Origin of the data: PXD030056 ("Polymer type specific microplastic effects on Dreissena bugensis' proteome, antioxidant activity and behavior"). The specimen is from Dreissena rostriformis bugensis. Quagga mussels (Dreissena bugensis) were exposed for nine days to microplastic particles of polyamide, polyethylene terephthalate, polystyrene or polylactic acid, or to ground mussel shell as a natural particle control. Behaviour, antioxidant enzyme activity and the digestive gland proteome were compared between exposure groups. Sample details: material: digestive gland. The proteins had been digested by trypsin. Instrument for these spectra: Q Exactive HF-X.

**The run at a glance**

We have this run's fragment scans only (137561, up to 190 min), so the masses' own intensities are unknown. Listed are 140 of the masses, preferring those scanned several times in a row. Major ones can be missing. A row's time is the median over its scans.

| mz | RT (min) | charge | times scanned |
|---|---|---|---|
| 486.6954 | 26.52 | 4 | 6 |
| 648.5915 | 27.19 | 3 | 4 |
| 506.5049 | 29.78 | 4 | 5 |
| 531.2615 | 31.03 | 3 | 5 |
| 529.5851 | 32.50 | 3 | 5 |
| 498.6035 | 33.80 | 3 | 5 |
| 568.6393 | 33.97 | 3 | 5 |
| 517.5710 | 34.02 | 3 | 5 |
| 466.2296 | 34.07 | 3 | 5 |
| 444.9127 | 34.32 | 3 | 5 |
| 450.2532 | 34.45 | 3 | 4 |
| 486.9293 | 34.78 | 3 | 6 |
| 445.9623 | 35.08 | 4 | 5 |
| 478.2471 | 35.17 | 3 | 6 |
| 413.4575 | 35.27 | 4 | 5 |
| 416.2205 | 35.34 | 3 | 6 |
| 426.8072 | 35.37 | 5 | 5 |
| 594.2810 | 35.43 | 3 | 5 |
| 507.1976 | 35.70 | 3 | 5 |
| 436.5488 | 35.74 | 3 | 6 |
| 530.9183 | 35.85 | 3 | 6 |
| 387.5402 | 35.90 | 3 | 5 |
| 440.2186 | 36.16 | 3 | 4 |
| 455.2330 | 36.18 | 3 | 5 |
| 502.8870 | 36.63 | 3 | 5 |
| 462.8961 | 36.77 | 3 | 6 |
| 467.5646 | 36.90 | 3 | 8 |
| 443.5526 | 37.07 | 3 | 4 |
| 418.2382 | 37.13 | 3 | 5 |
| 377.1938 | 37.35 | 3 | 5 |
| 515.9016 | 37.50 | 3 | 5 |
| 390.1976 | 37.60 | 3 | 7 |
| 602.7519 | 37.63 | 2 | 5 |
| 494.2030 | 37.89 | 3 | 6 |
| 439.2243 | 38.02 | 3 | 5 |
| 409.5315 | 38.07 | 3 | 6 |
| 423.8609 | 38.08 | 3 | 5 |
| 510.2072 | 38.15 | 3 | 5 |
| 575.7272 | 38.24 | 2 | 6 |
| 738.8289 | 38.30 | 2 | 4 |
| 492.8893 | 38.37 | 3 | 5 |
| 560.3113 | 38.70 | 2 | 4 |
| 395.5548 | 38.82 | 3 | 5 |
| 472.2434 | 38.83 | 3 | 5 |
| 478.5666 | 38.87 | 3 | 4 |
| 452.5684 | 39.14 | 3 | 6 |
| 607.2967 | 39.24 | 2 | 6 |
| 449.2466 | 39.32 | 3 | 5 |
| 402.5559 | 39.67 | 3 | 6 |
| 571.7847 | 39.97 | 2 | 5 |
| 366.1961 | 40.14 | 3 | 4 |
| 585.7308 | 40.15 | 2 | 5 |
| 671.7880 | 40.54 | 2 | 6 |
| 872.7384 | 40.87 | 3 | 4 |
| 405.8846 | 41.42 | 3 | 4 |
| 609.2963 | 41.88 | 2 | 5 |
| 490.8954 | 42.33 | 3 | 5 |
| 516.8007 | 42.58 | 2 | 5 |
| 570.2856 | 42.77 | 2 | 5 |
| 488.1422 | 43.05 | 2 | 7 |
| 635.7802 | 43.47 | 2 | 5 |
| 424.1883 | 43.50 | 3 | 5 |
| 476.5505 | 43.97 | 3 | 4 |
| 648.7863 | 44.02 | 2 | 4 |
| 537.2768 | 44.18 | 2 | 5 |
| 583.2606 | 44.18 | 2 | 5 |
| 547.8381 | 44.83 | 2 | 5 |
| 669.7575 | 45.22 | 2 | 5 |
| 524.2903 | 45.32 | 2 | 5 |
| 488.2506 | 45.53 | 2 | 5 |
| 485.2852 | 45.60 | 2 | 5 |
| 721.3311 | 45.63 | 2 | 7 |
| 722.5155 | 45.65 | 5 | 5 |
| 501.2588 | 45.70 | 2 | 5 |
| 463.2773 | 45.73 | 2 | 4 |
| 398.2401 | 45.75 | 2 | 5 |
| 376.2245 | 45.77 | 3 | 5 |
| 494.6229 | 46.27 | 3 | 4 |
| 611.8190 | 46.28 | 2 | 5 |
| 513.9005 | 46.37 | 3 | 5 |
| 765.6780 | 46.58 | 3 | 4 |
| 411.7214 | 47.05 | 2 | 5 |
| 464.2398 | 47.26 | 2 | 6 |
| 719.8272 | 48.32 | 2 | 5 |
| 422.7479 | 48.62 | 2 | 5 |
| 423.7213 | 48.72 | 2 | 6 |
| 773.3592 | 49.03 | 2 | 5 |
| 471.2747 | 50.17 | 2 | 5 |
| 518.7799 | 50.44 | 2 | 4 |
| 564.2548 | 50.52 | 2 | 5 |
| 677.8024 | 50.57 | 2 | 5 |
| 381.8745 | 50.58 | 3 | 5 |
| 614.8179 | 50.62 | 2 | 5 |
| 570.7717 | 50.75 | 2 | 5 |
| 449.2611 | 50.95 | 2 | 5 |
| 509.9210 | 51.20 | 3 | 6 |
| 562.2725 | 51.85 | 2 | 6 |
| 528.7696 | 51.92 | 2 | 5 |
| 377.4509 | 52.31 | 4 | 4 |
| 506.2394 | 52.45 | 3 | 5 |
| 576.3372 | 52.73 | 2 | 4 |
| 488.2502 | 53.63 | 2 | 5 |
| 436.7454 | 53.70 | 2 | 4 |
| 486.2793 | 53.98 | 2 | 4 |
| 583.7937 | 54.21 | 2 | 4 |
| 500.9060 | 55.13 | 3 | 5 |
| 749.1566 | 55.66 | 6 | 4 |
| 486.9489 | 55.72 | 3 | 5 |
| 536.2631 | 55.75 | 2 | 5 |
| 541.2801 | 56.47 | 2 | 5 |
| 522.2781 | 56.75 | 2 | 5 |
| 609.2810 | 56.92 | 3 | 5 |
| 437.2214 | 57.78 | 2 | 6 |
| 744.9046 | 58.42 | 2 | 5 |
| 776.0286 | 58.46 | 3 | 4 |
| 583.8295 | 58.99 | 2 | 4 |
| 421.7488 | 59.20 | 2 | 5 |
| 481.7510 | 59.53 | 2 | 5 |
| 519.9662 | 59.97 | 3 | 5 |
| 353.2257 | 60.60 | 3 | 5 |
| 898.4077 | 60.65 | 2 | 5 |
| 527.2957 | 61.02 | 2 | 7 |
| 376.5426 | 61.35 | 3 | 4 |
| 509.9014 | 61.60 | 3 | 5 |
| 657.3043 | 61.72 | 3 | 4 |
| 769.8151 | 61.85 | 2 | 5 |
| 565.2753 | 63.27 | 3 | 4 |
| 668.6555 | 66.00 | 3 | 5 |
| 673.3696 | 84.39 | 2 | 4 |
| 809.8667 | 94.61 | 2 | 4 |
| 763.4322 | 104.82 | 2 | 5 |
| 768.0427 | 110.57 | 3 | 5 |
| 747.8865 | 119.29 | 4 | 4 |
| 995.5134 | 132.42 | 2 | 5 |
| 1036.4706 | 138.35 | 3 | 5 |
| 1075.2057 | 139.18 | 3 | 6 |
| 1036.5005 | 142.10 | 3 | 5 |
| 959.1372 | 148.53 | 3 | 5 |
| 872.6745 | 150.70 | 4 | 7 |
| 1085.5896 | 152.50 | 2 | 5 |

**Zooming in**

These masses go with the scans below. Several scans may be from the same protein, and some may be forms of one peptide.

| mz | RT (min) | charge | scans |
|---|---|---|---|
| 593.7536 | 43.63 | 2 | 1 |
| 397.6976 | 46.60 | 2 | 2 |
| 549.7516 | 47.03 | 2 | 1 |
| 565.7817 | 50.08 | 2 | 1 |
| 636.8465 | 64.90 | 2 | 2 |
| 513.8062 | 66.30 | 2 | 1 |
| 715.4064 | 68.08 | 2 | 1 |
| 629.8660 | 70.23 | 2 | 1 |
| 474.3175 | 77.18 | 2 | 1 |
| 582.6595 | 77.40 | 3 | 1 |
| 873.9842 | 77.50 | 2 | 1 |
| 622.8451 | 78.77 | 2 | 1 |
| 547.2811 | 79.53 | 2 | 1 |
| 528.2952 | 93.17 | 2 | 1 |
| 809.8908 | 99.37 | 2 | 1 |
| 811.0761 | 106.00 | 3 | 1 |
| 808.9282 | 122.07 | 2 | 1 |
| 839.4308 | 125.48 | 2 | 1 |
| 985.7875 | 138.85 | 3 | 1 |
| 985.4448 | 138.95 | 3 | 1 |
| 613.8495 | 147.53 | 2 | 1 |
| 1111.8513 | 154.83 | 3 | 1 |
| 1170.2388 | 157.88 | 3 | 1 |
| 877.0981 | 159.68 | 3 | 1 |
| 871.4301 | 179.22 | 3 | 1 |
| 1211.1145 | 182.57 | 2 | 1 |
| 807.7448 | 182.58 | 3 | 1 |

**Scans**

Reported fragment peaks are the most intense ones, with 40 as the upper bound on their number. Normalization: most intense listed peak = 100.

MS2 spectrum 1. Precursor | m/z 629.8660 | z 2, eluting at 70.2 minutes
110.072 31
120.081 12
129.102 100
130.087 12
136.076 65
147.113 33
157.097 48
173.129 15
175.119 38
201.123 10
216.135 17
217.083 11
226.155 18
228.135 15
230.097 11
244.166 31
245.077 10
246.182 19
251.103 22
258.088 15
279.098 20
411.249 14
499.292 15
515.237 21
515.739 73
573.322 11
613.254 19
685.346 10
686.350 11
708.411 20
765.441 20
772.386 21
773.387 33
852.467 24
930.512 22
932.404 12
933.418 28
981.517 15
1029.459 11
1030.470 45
Proposed peptide: ISKEDVDLIVK
Estimated confidence: 0.90
Competing matches: none
Protein: Nascent polypeptide-associated complex subunit alpha-like UBA domain-containing protein (DPMN_188226, A0A9D4DRP7, Dreissena polymorpha)
Matched peaks: 129.102 is y1-H2O, 147.113 is y1, 930.512 is y8, 246.182 is y2, 173.129 is a2, 130.087 is y1-NH3, 573.322 is y10++, 201.123 is b2

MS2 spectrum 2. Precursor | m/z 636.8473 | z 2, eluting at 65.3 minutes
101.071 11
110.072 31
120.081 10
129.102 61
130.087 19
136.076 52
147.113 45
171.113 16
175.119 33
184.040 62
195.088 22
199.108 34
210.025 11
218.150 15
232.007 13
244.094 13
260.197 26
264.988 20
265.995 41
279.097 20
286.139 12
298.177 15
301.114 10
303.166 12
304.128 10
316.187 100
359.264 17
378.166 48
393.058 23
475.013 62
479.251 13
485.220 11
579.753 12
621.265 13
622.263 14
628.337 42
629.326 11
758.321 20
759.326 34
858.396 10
Proposed peptide: RIETELENLR
Estimated confidence: 0.60
Competing matches: none
Protein: Uncharacterized protein (DPMN_012277, A0A9D4N350, Dreissena polymorpha), if the peptide is right
Matched peaks: 628.337 is prec-NH3++, 175.119 is y1, 629.326 is b5

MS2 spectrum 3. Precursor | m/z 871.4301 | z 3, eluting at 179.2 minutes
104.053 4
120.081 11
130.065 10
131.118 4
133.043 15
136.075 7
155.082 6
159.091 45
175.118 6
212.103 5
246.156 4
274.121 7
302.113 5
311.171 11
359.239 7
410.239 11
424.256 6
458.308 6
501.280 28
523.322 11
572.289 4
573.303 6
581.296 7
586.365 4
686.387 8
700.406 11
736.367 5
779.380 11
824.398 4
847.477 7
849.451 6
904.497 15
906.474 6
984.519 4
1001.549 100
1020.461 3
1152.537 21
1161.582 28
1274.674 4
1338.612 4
Proposed peptide: IPNVVYYGMDWLC[Carbamidomethyl]PGFNQVLAR
Estimated confidence: 0.99
Competing matches: none
Protein: Uncharacterized protein (DPMN_170292, A0A9D4DYA6, Dreissena polymorpha)
Matched peaks: 1001.549 is y9, 159.091 is imm W, 1161.582 is y10, 501.280 is y9++, 1152.537 is b10, 133.043 is imm C(cam), 904.497 is y8, 410.239 is int PNVV, 311.171 is int PNV, 120.081 is imm F, 779.380 is y13-H2O++, 700.406 is y6, 523.322 is b5, 686.387 is b6, 274.121 is int LC[Carbamidomethyl], 581.296 is y10++, 847.477 is y7, 359.239 is y3, 136.075 is imm Y, 424.256 is b4, 175.118 is y1, 155.082 is int PG, 458.308 is y4, 906.474 is b8, 573.303 is int PNVVY, 849.451 is b7, 212.103 is int PN, 736.367 is int PNVVYY, 302.113 is int DW, 984.519 is y9-NH3, 246.156 is y2, 586.365 is y5, 104.053 is imm M, 1274.674 is y11, 1338.612 is b11

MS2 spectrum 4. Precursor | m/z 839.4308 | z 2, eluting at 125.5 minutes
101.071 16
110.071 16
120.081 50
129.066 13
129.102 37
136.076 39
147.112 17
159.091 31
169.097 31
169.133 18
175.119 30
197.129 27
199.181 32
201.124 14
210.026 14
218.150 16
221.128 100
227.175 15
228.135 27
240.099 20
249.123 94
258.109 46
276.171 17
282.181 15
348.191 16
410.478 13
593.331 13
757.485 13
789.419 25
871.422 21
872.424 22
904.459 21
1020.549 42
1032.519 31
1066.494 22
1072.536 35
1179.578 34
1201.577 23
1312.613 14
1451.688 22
Proposed peptide: LLGSQFQDQLEMLR
Estimated confidence: 0.90
Competing matches: none
Protein: Protein-lysine N-trimethyltransferase SMYD5 (DPMN_165720, A0A9D4IWP5, Dreissena polymorpha)
Matched peaks: 120.081 is imm F, 1179.578 is y9, 199.181 is a2, 1032.519 is y8, 175.119 is y1, 789.419 is y6, 872.424 is b8-NH3, 1451.688 is y12, 904.459 is y7, 871.422 is b8-H2O, 101.071 is imm Q, 227.175 is b2

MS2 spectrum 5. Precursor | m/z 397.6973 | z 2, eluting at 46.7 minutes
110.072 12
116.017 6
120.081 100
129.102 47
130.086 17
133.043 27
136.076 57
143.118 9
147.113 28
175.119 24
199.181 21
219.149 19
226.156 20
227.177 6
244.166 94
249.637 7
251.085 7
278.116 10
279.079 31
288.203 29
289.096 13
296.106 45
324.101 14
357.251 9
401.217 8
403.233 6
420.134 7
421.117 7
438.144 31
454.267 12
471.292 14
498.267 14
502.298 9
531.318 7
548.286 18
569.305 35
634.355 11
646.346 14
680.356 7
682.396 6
Proposed peptide: GGYC[Carbamidomethyl]LPK
Estimated confidence: 0.90
Competing matches: none
Protein: Reverse transcriptase domain-containing protein (DPMN_026402, A0A9D4RCP8, Dreissena polymorpha)
Matched peaks: 244.166 is y2, 136.076 is imm Y, 129.102 is y1-H2O, 438.144 is b4, 147.113 is y1, 133.043 is imm C(cam), 226.156 is y2-H2O, 130.086 is y1-NH3, 278.116 is b3, 357.251 is y3, 420.134 is b4-H2O

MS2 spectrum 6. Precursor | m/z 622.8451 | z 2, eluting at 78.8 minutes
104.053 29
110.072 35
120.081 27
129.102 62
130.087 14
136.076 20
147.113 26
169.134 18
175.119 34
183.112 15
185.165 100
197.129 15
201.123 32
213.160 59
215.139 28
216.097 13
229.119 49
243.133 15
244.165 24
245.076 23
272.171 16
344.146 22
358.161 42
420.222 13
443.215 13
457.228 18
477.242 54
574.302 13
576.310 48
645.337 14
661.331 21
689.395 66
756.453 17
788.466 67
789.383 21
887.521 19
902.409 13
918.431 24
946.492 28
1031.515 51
Proposed peptide: IN[Deamidated]DIVLVGGSTR
Estimated confidence: 0.99
Competing matches: none
Protein: Heat shock protein 70 (DPMN_108424, A0A9D4K8H8, Dreissena polymorpha)
Matched peaks: 788.466 is y8, 689.395 is y7, 477.242 is y5, 229.119 is b2, 576.310 is y6, 175.119 is y1, 201.123 is a2, 344.146 is b3, 457.228 is b4, 443.215 is int N[Deamidated]DIV, 420.222 is y4

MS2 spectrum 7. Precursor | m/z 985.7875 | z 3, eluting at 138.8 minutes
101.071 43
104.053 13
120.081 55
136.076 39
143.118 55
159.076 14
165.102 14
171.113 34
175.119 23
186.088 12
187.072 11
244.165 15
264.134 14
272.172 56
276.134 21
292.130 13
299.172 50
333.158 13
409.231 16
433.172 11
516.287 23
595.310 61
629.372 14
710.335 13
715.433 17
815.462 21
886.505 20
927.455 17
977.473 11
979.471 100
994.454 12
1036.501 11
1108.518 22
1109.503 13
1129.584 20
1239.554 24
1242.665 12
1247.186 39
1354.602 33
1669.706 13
Proposed peptide: GIQYSAAVANFYSDIDMEPTADWHPR selected as M+1
Estimated confidence: 0.90
Competing matches: none
Protein: Uncharacterized protein (DPMN_170292, A0A9D4DYA6, Dreissena polymorpha)
Matched peaks: 979.471 is y8, 595.310 is y4, 272.172 is y2, 143.118 is a2, 120.081 is imm F, 299.172 is b3, 101.071 is imm Q, 136.076 is imm Y, 171.113 is b2, 1354.602 is y11, 1239.554 is y10, 175.119 is y1, 1108.518 is y9, 409.231 is y3, 264.134 is int QY-CO, 159.076 is int SA, 710.335 is y5, 292.130 is int QY, 1669.706 is y14, 104.053 is imm M, 333.158 is int ANF, 186.088 is int AN, 187.072 is int AD

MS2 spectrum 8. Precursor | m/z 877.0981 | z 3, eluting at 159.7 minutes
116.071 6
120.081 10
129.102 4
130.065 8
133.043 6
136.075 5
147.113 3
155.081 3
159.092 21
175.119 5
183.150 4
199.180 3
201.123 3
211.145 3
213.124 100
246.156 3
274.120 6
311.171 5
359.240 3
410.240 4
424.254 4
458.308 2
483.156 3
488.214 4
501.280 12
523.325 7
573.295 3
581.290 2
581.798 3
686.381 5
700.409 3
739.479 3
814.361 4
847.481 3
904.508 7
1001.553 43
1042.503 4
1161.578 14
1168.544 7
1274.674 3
Proposed peptide: IPNVVYYGM[Oxidation]DWLC[Carbamidomethyl]PGFNQVLAR selected as M+1
Estimated confidence: 0.98
Competing matches: none
Protein: Uncharacterized protein (DPMN_170292, A0A9D4DYA6, Dreissena polymorpha)
Matched peaks: 1001.553 is y9, 159.092 is imm W, 1161.578 is y10, 501.280 is y9++, 120.081 is imm F, 1168.544 is b10, 523.325 is b5, 904.508 is y8, 133.043 is imm C(cam), 274.120 is int LC[Carbamidomethyl], 311.171 is int PNV, 136.075 is imm Y, 686.381 is b6, 175.119 is y1, 410.240 is int PNVV, 183.150 is a2, 424.254 is b4, 359.240 is y3, 1274.674 is y11, 211.145 is b2, 246.156 is y2, 155.081 is int PG, 483.156 is int YGM[Oxidation]D, 700.409 is y6, 847.481 is y7, 581.290 is y10++, 458.308 is y4

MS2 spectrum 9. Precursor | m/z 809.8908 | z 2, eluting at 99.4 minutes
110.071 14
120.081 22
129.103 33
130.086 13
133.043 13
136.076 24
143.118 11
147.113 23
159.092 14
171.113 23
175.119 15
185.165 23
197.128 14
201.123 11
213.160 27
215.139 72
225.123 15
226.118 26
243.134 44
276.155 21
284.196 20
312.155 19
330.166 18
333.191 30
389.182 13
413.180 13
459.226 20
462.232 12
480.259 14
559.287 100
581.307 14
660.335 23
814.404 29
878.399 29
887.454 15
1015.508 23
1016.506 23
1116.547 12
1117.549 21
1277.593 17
Proposed peptide: EIVC[Carbamidomethyl]TENLTPWEK
Estimated confidence: 0.99
Competing matches: none
Protein: Uncharacterized protein (DPMN_172940, A0A9D4E3S1, Dreissena polymorpha)
Matched peaks: 559.287 is y4, 215.139 is a2, 243.134 is b2, 129.103 is y1-H2O, 213.160 is int IV, 660.335 is y5, 1016.506 is y8, 147.113 is y1, 185.165 is int IV-CO, 1117.549 is y9, 276.155 is y2, 1277.593 is y10, 225.123 is b2-H2O, 887.454 is y7, 159.092 is imm W, 130.086 is y1-NH3, 413.180 is int PWE, 133.043 is imm C(cam), 462.232 is y3

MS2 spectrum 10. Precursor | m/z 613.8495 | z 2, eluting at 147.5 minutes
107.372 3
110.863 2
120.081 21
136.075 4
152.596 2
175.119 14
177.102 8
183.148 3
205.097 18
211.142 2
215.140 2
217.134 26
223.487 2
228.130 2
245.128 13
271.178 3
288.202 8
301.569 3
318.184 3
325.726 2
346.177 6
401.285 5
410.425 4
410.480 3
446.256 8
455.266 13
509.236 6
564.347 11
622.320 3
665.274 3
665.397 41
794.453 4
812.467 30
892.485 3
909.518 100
Proposed peptide: FGIPFTYILR
Estimated confidence: 0.99
Competing matches: none
Protein: Uncharacterized protein (DPMN_170292, A0A9D4DYA6, Dreissena polymorpha)
Matched peaks: 909.518 is y7, 665.397 is y5, 812.467 is y6, 217.134 is int PF-CO, 120.081 is imm F, 205.097 is b2, 175.119 is y1, 455.266 is y7++, 245.128 is int PF, 564.347 is y4, 288.202 is y2, 177.102 is a2, 446.256 is y7-H2O++, 346.177 is int PFT, 509.236 is int PFTY, 401.285 is y3, 136.075 is imm Y, 794.453 is y6-H2O, 892.485 is y7-NH3, 271.178 is y2-NH3, 622.320 is int PFTYI, 318.184 is b3, 183.148 is int IP-CO, 211.142 is int IP

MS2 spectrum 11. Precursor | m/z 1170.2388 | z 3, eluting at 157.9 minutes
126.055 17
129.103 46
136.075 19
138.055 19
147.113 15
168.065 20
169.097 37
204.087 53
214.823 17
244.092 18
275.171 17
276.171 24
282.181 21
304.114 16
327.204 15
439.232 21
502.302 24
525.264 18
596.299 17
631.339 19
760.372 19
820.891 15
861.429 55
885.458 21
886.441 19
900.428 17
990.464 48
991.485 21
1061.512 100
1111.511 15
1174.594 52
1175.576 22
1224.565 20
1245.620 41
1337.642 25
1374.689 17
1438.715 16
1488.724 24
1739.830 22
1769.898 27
Proposed peptide: FKYPNTAC[Carbamidomethyl]ELLTSDVPAINEALAETEENIQK
Estimated confidence: 0.99
Competing matches: none
Protein: Uncharacterized protein (DPMN_013025, A0A9D4N4K7, Dreissena polymorpha)
Matched peaks: 1061.512 is y9, 861.429 is y7, 1174.594 is y10, 990.464 is y8, 129.103 is y1-H2O, 1245.620 is y11, 169.097 is int PA, 1769.898 is y16, 1337.642 is b11, 502.302 is y4, 1488.724 is y13, 276.171 is b2, 1739.830 is b15, 885.458 is y16++, 282.181 is int PAI, 439.232 is b3, 1224.565 is b10, 760.372 is y6, 631.339 is y5, 136.075 is imm Y, 525.264 is int PAINE, 244.092 is int NE, 1374.689 is y12, 275.171 is y2, 1438.715 is b12, 304.114 is int TSD, 147.113 is y1, 820.891 is b14++

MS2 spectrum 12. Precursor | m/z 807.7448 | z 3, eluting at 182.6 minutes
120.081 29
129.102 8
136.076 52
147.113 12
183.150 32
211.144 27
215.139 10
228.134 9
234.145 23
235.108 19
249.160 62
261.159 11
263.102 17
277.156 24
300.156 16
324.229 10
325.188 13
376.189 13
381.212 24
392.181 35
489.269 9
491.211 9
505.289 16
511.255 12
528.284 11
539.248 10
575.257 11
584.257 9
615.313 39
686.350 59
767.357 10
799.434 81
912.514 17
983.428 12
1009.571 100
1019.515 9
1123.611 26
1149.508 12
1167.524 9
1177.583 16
Proposed peptide: LYDFLDSETTLNPLLASFFSK
Estimated confidence: 0.99
Competing matches: none
Protein: Uncharacterized protein (DPMN_013025, A0A9D4N4K7, Dreissena polymorpha)
Matched peaks: 1009.571 is y9, 799.434 is y7, 249.160 is a2, 686.350 is y6, 136.076 is imm Y, 615.313 is y5, 392.181 is b3, 183.150 is int PL-CO, 120.081 is imm F, 211.144 is int PL, 1123.611 is y10, 277.156 is b2, 381.212 is y3, 234.145 is y2, 235.108 is int SF, 263.102 is int DF, 912.514 is y8, 505.289 is y9++, 376.189 is int DFL, 325.188 is int LNP, 511.255 is y4-NH3, 983.428 is b8, 147.113 is y1, 261.159 is int FL, 528.284 is y4, 324.229 is int PLL, 539.248 is b4, 215.139 is int TL, 767.357 is b6, 1167.524 is b10-H2O, 228.134 is int LN, 491.211 is int DFLD, 129.102 is y1-H2O

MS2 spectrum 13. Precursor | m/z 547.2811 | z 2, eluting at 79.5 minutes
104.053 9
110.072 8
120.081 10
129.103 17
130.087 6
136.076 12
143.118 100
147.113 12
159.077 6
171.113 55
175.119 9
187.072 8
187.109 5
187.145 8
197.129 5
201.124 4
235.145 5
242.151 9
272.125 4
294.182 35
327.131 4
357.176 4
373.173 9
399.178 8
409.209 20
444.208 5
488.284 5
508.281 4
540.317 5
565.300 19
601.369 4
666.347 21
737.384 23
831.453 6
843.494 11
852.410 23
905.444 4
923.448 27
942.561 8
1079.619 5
Proposed peptide: GLADATGVDFK
Estimated confidence: 0.99
Competing matches: none
Protein: Uncharacterized protein (DPMN_170292, A0A9D4DYA6, Dreissena polymorpha)
Matched peaks: 143.118 is a2, 171.113 is b2, 294.182 is y2, 923.448 is y9, 852.410 is y8, 737.384 is y7, 666.347 is y6, 409.209 is y3, 565.300 is y5, 129.103 is y1-H2O, 147.113 is y1, 120.081 is imm F, 242.151 is b3, 373.173 is int TGVD, 187.072 is int AD, 130.087 is y1-NH3, 159.077 is int TG, 272.125 is int GVD, 357.176 is b4, 508.281 is y4, 905.444 is y9-H2O

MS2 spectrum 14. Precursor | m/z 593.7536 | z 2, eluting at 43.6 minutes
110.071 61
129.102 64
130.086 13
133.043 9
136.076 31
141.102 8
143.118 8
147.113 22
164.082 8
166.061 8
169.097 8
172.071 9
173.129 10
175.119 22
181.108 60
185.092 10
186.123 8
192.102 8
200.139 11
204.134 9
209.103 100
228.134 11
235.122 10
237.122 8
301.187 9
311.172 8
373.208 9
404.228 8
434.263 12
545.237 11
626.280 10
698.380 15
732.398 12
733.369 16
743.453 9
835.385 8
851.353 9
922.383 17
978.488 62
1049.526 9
Proposed peptide: YTAC[Carbamidomethyl]ENC[Carbamidomethyl]LR
Estimated confidence: 0.70
Competing matches: none
Protein: Protein-lysine N-trimethyltransferase SMYD5 (DPMN_165720, A0A9D4IWP5, Dreissena polymorpha), if the peptide is right
Matched peaks: 136.076 is imm Y, 175.119 is y1, 922.383 is y7, 133.043 is imm C(cam), 851.353 is y6, 237.122 is a2

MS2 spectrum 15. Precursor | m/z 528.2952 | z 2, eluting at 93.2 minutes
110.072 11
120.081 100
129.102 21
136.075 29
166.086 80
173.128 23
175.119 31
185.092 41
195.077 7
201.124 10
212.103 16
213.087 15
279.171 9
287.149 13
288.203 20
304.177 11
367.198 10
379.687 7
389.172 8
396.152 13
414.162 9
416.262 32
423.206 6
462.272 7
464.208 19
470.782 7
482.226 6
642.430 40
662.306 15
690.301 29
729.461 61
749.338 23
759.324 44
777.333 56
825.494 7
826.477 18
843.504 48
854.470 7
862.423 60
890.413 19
Proposed peptide: DPNSLLQLR
Estimated confidence: 0.99
Competing matches: none
Protein: Uncharacterized protein (DPMN_170292, A0A9D4DYA6, Dreissena polymorpha)
Matched peaks: 729.461 is y6, 843.504 is y7, 185.092 is a2, 642.430 is y5, 416.262 is y3, 175.119 is y1, 288.203 is y2, 826.477 is y7-NH3, 213.087 is b2, 396.152 is b4-H2O, 414.162 is b4, 470.782 is y8++, 462.272 is y8-NH3++, 195.077 is b2-H2O, 825.494 is y7-H2O

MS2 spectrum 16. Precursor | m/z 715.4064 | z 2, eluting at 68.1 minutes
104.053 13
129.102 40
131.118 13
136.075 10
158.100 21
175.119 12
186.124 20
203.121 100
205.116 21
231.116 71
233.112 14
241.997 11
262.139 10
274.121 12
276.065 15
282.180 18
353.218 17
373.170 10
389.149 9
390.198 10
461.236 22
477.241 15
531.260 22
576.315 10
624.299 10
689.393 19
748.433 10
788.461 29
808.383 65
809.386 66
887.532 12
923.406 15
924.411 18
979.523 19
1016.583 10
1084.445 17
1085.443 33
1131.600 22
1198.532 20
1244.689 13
Compared with scan 6, the neutral mass is about 185.12 Da heavier. The peaks in common include that scan's y1, y5, y6, y7 and y8.
Proposed peptide: GKIN[Deamidated]DIVLVGGSTR
Estimated confidence: 0.98
Competing matches: none
Protein: Heat shock protein 70 (DPMN_108424, A0A9D4K8H8, Dreissena polymorpha)
Matched peaks: 788.461 is y8, 1131.600 is y11, 186.124 is b2, 689.393 is y7, 282.180 is b3-NH3, 477.241 is y5, 1244.689 is y12, 175.119 is y1, 576.315 is y6, 1016.583 is y10

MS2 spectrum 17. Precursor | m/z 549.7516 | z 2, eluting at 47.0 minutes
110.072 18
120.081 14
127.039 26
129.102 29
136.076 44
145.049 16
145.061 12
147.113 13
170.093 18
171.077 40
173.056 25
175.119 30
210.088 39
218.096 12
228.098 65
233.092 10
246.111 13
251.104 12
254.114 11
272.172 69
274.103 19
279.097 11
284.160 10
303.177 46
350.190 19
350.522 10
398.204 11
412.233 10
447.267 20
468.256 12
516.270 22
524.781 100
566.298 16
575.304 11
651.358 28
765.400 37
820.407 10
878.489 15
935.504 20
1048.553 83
Proposed peptide: YDSSAADLEK
Estimated confidence: 0.90
Competing matches: none
Protein: Nascent polypeptide-associated complex subunit alpha-like UBA domain-containing protein (DPMN_188226, A0A9D4DRP7, Dreissena polymorpha)
Matched peaks: 136.076 is imm Y, 129.102 is y1-H2O, 147.113 is y1, 251.104 is a2, 279.097 is b2, 575.304 is y5, 820.407 is y8

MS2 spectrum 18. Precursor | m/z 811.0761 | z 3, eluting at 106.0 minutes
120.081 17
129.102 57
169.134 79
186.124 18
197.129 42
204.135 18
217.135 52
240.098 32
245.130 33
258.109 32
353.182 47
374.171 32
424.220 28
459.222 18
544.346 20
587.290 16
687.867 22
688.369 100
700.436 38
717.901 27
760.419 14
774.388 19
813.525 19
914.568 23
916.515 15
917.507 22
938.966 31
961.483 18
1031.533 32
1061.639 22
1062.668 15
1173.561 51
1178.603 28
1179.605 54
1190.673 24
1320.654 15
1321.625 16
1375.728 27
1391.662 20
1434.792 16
Proposed peptide: EQLAISEIGVAFPDKTFGHESR
Estimated confidence: 0.90
Competing matches: none
Protein: Uncharacterized protein (DPMN_170292, A0A9D4DYA6, Dreissena polymorpha)
Matched peaks: 1173.561 is y10, 353.182 is b3-H2O, 240.098 is b2-H2O, 374.171 is y3-NH3, 258.109 is b2, 938.966 is y17++, 424.220 is b4-H2O, 1391.662 is y12, 774.388 is y14++, 961.483 is y8, 120.081 is imm F, 587.290 is y10++, 1320.654 is y11
Another precursor seems to contribute: GKPFEFTIGVGQVIK, charge 2, m/z 810.47; its peaks: 186.124 is b2, 544.346 is y5, 700.436 is y7, 813.525 is y8, 914.568 is y9, 1061.639 is y10, 1190.673 is y11

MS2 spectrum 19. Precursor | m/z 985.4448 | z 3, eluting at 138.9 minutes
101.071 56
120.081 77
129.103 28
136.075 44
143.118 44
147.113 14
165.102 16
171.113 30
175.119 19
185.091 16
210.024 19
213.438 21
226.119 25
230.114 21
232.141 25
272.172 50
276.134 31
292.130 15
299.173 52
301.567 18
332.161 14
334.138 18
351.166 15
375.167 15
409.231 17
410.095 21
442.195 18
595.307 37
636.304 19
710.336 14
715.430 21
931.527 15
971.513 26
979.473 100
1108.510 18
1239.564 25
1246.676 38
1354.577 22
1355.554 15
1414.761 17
Proposed peptide: GIQYSAAVANFYSDIDMEPTADWHPR
Estimated confidence: 0.90
Competing matches: none
Protein: Uncharacterized protein (DPMN_170292, A0A9D4DYA6, Dreissena polymorpha)
Matched peaks: 979.473 is y8, 120.081 is imm F, 101.071 is imm Q, 299.173 is b3, 272.172 is y2, 136.075 is imm Y, 143.118 is a2, 595.307 is y4, 171.113 is b2, 1239.564 is y10, 1354.577 is y11, 230.114 is int SAA, 175.119 is y1, 1108.510 is y9, 409.231 is y3, 292.130 is int QY, 710.336 is y5

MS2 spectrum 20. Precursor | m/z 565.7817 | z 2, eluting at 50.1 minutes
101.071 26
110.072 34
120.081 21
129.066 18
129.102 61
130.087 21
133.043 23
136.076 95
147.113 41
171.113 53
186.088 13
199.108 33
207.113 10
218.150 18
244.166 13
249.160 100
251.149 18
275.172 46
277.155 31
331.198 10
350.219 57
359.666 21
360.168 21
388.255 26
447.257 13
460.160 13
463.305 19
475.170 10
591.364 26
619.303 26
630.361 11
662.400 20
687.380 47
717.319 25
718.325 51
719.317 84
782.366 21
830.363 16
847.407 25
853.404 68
Proposed peptide: not identified

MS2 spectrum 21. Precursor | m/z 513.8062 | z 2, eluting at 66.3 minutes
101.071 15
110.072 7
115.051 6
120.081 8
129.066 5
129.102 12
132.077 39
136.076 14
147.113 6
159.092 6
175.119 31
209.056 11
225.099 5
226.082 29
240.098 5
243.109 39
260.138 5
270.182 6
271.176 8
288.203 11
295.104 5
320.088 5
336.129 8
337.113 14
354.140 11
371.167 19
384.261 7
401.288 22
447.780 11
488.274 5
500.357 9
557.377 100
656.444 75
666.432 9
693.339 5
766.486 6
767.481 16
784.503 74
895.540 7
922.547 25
Proposed peptide: NQINVAVLR
Estimated confidence: 0.80
Competing matches: none
Protein: Glutamate receptor (DPMN_116202, A0A9D4QTQ9, Dreissena polymorpha), if the peptide is right
Matched peaks: 557.377 is y5, 784.503 is y7, 243.109 is b2, 175.119 is y1, 226.082 is b2-NH3, 767.481 is y7-NH3, 101.071 is imm Q, 288.203 is y2, 271.176 is y2-NH3, 895.540 is y8-NH3, 270.182 is int VAV, 225.099 is b2-H2O

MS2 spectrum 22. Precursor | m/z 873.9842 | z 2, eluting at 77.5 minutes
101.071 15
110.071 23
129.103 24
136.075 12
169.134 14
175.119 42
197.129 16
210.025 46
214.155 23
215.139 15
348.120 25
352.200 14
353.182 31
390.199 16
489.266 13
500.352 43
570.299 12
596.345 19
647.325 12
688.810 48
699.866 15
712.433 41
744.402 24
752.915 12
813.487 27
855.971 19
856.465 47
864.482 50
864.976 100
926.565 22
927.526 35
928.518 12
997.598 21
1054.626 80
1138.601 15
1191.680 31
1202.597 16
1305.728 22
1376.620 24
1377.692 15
Proposed peptide: QIQANHGALTPDVIIR selected as M+1
Estimated confidence: 0.99
Competing matches: none
Protein: Uncharacterized protein (DPMN_170292, A0A9D4DYA6, Dreissena polymorpha)
Matched peaks: 864.976 is prec-NH3++, 1054.626 is y10, 864.482 is prec-H2O++, 500.352 is y4, 175.119 is y1, 712.433 is y6, 1191.680 is y11, 353.182 is b3-NH3, 813.487 is y7, 744.402 is y14-NH3++, 214.155 is a2, 110.071 is imm H, 926.565 is y8, 1305.728 is y12, 997.598 is y9, 596.345 is y11++, 197.129 is int LT-H2O, 215.139 is int LT, 101.071 is a1, 352.200 is b3-H2O, 752.915 is y14++

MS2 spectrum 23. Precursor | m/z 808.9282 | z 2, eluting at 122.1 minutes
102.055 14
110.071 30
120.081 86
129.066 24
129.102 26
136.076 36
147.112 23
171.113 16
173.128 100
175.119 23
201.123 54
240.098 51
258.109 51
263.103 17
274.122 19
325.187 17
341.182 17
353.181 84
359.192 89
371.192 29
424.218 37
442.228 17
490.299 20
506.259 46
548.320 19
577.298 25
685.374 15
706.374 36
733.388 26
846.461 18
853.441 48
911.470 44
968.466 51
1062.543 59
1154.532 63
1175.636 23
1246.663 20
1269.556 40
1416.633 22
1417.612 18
Relative to scan 18, the neutral mass is about 814.36 Da lighter. Recurring here: that scan's b2. Moved by the same mass: that scan's y10 to 359.192 (y3 here), y12 to 577.298 (y5 here).
Proposed peptide: EQLAISEIGVAFPDK
Estimated confidence: 0.99
Competing matches: none
Protein: Uncharacterized protein (DPMN_170292, A0A9D4DYA6, Dreissena polymorpha)
Matched peaks: 173.128 is int IS-CO, 359.192 is y3, 120.081 is imm F, 353.181 is b3-H2O, 1062.543 is y10, 201.123 is int IS, 240.098 is b2-H2O, 258.109 is b2, 506.259 is y4, 424.218 is b4-H2O, 371.192 is b3, 733.388 is y7, 129.102 is y1-H2O, 577.298 is y5, 147.112 is y1, 1175.636 is y11, 1246.663 is y12, 846.461 is y8, 442.228 is b4, 341.182 is y3-H2O, 171.113 is int IG, 102.055 is a1

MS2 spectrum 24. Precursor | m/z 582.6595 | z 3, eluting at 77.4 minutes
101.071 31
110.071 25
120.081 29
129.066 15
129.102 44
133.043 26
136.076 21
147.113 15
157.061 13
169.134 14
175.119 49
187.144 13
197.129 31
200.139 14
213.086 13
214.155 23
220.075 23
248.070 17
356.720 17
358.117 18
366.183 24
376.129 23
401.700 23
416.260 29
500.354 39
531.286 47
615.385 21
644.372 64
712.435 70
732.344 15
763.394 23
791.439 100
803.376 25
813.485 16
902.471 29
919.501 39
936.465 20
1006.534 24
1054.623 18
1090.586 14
Proposed peptide: QIQANHGALTPDVIIR
Estimated confidence: 0.90
Competing matches: none
Protein: Uncharacterized protein (DPMN_170292, A0A9D4DYA6, Dreissena polymorpha)
Matched peaks: 712.435 is y6, 175.119 is y1, 500.354 is y4, 101.071 is a1, 803.376 is b8-NH3, 110.071 is imm H, 366.183 is b7-H2O++, 401.700 is b8-H2O++, 214.155 is a2, 615.385 is y5, 1054.623 is y10, 356.720 is y6++, 813.485 is y7, 732.344 is b7-NH3, 129.066 is int GA, 213.086 is int PD

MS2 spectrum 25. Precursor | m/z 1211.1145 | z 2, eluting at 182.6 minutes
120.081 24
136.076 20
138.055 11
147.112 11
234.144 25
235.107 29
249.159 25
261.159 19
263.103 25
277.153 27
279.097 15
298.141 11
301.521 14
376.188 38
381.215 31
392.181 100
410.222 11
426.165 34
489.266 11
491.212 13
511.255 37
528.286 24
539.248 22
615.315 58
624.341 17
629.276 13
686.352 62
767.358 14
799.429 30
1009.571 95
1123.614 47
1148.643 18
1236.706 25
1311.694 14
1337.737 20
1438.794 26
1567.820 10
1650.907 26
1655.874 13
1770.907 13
The same neutral mass as scan 12, at another charge and at about the same time. Recurring here: that scan's y2, y3, y4, y5, y6, y7, y9 and y10.
Proposed peptide: LYDFLDSETTLNPLLASFFSK
Estimated confidence: 0.99
Competing matches: none
Protein: Uncharacterized protein (DPMN_013025, A0A9D4N4K7, Dreissena polymorpha)
Matched peaks: 392.181 is b3, 1009.571 is y9, 686.352 is y6, 615.315 is y5, 1123.614 is y10, 376.188 is int DFL, 511.255 is y4-NH3, 426.165 is int YDF, 381.215 is y3, 799.429 is y7, 235.107 is int SF, 277.153 is b2, 1438.794 is y13, 263.103 is int DF, 1236.706 is y11, 234.144 is y2, 249.159 is a2, 528.286 is y4, 120.081 is imm F, 539.248 is b4, 1337.737 is y12, 136.076 is imm Y, 261.159 is int FL, 279.097 is int YD, 767.358 is b6, 491.212 is int DFLD, 147.112 is y1, 1567.820 is y14

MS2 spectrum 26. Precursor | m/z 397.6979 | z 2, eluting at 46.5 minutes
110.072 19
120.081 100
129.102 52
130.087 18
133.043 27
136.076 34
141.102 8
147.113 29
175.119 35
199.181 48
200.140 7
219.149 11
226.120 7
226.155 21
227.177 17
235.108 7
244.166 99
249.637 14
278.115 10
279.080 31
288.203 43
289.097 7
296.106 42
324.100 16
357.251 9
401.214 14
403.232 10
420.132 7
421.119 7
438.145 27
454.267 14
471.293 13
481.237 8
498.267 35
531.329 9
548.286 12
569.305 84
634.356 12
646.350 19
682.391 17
The same precursor as scan 5 and at about the same time. Shared peaks include scan 5's b3, b4, y1, y2 and y3.
Proposed peptide: GGYC[Carbamidomethyl]LPK
Estimated confidence: 0.75
Competing matches: none
Protein: Reverse transcriptase domain-containing protein (DPMN_026402, A0A9D4RCP8, Dreissena polymorpha), if the peptide is right
Matched peaks: 244.166 is y2, 129.102 is y1-H2O, 136.076 is imm Y, 147.113 is y1, 133.043 is imm C(cam), 438.145 is b4, 226.155 is y2-H2O, 130.087 is y1-NH3, 278.115 is b3, 357.251 is y3, 420.132 is b4-H2O

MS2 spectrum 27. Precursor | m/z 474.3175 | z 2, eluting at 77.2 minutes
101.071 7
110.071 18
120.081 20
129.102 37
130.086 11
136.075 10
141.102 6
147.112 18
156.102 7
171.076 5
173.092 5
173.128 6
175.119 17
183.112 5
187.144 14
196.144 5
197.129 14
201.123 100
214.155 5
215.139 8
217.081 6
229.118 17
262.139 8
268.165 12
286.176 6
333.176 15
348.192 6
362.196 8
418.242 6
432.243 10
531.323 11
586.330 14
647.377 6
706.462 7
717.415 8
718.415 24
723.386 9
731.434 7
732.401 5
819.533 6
Proposed peptide: KLISFLVK
Estimated confidence: 0.90
Competing matches: none
Protein: Uncharacterized protein (DPMN_013025, A0A9D4N4K7, Dreissena polymorpha)
Matched peaks: 129.102 is y1-H2O, 120.081 is imm F, 147.112 is y1, 130.086 is y1-NH3, 706.462 is y6, 819.533 is y7

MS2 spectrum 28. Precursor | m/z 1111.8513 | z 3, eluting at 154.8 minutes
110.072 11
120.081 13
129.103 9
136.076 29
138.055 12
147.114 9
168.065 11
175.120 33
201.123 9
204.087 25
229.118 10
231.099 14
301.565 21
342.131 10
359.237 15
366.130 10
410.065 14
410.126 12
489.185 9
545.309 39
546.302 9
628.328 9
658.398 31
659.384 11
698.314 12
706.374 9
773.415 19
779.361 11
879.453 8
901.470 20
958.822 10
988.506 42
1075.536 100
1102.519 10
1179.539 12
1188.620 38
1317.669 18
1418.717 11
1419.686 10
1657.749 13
Proposed peptide: YDSSAADLEKVTDYVEETEISSQDIGEAIR
Estimated confidence: 0.99
Competing matches: none
Protein: Nascent polypeptide-associated complex subunit alpha-like UBA domain-containing protein (DPMN_188226, A0A9D4DRP7, Dreissena polymorpha)
Matched peaks: 1075.536 is y10, 988.506 is y9, 545.309 is y5, 1188.620 is y11, 175.120 is y1, 658.398 is y6, 136.076 is imm Y, 901.470 is y8, 773.415 is y7, 1317.669 is y12, 359.237 is y3, 231.099 is int ET, 1657.749 is b15, 698.314 is b13++, 1179.539 is b11, 1418.717 is y13, 229.118 is int DL, 366.130 is b3, 201.123 is int VT, 489.185 is int EETE

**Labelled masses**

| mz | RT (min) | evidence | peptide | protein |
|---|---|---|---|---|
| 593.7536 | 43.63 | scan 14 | YTAC[Carbamidomethyl]ENC[Carbamidomethyl]LR (uncertain) | Protein-lysine N-trimethyltransferase SMYD5 (A0A9D4IWP5), if the peptide is right |
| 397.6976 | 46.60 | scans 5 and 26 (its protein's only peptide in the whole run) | GGYC[Carbamidomethyl]LPK | Reverse transcriptase domain-containing protein (A0A9D4RCP8) (rests on one peptide) |
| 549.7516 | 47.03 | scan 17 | YDSSAADLEK | Nascent polypeptide-associated complex subunit alpha-like UBA domain-containing protein (A0A9D4DRP7) |
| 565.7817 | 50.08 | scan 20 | unassigned | - |
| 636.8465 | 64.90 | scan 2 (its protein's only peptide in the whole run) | RIETELENLR (uncertain) | Uncharacterized protein (A0A9D4N350), if the peptide is right (rests on one peptide) |
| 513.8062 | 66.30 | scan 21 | NQINVAVLR (uncertain) | Glutamate receptor (A0A9D4QTQ9), if the peptide is right |
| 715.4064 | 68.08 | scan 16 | GKIN[Deamidated]DIVLVGGSTR | Heat shock protein 70 (A0A9D4K8H8) |
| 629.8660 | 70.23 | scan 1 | ISKEDVDLIVK | Nascent polypeptide-associated complex subunit alpha-like UBA domain-containing protein (A0A9D4DRP7) |
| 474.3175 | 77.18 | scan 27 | KLISFLVK | Uncharacterized protein (A0A9D4N4K7) |
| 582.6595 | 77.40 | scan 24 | QIQANHGALTPDVIIR | Uncharacterized protein (A0A9D4DYA6) |
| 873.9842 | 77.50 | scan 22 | QIQANHGALTPDVIIR selected as M+1 | Uncharacterized protein (A0A9D4DYA6) |
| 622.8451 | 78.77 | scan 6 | IN[Deamidated]DIVLVGGSTR | Heat shock protein 70 (A0A9D4K8H8) |
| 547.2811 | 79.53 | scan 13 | GLADATGVDFK | Uncharacterized protein (A0A9D4DYA6) |
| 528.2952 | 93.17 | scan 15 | DPNSLLQLR | Uncharacterized protein (A0A9D4DYA6) |
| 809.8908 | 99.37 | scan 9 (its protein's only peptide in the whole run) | EIVC[Carbamidomethyl]TENLTPWEK | Uncharacterized protein (A0A9D4E3S1) (rests on one peptide) |
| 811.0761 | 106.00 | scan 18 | EQLAISEIGVAFPDKTFGHESR | Uncharacterized protein (A0A9D4DYA6) |
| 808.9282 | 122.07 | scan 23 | EQLAISEIGVAFPDK | Uncharacterized protein (A0A9D4DYA6) |
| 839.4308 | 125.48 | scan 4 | LLGSQFQDQLEMLR | Protein-lysine N-trimethyltransferase SMYD5 (A0A9D4IWP5) |
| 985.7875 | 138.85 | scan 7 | GIQYSAAVANFYSDIDMEPTADWHPR selected as M+1 | Uncharacterized protein (A0A9D4DYA6) |
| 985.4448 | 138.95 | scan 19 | GIQYSAAVANFYSDIDMEPTADWHPR | Uncharacterized protein (A0A9D4DYA6) |
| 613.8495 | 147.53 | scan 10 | FGIPFTYILR | Uncharacterized protein (A0A9D4DYA6) |
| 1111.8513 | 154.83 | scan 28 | YDSSAADLEKVTDYVEETEISSQDIGEAIR | Nascent polypeptide-associated complex subunit alpha-like UBA domain-containing protein (A0A9D4DRP7) |
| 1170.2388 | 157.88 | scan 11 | FKYPNTAC[Carbamidomethyl]ELLTSDVPAINEALAETEENIQK | Uncharacterized protein (A0A9D4N4K7) |
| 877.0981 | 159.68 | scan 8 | IPNVVYYGM[Oxidation]DWLC[Carbamidomethyl]PGFNQVLAR selected as M+1 | Uncharacterized protein (A0A9D4DYA6) |
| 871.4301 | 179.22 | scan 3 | IPNVVYYGMDWLC[Carbamidomethyl]PGFNQVLAR | Uncharacterized protein (A0A9D4DYA6) |
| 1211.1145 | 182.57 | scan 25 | LYDFLDSETTLNPLLASFFSK | Uncharacterized protein (A0A9D4N4K7) |
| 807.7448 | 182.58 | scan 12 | LYDFLDSETTLNPLLASFFSK | Uncharacterized protein (A0A9D4N4K7) |

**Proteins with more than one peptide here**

- Scans 1, 17 and 28: 3 peptides of Nascent polypeptide-associated complex subunit alpha-like UBA domain-containing protein (DPMN_188226, A0A9D4DRP7, Dreissena polymorpha). These scans cover residues 25-54 and 79-89 of its 118 residues.
- Scans 3, 7, 8, 10, 13, 15, 18, 19, 22, 23 and 24: 8 peptides of Uncharacterized protein (DPMN_170292, A0A9D4DYA6, Dreissena polymorpha). These scans cover residues 154-164, 192-200, 247-278 and 317-380 of its 433 residues.
- Scans 6 and 16: 2 peptides of Heat shock protein 70 (DPMN_108424, A0A9D4K8H8, Dreissena polymorpha). These scans cover residues 327-340 of its 631 residues.
- Scans 11, 12, 25 and 27: 3 peptides of Uncharacterized protein (DPMN_013025, A0A9D4N4K7, Dreissena polymorpha). These scans cover residues 43-50 and 75-126 of its 286 residues.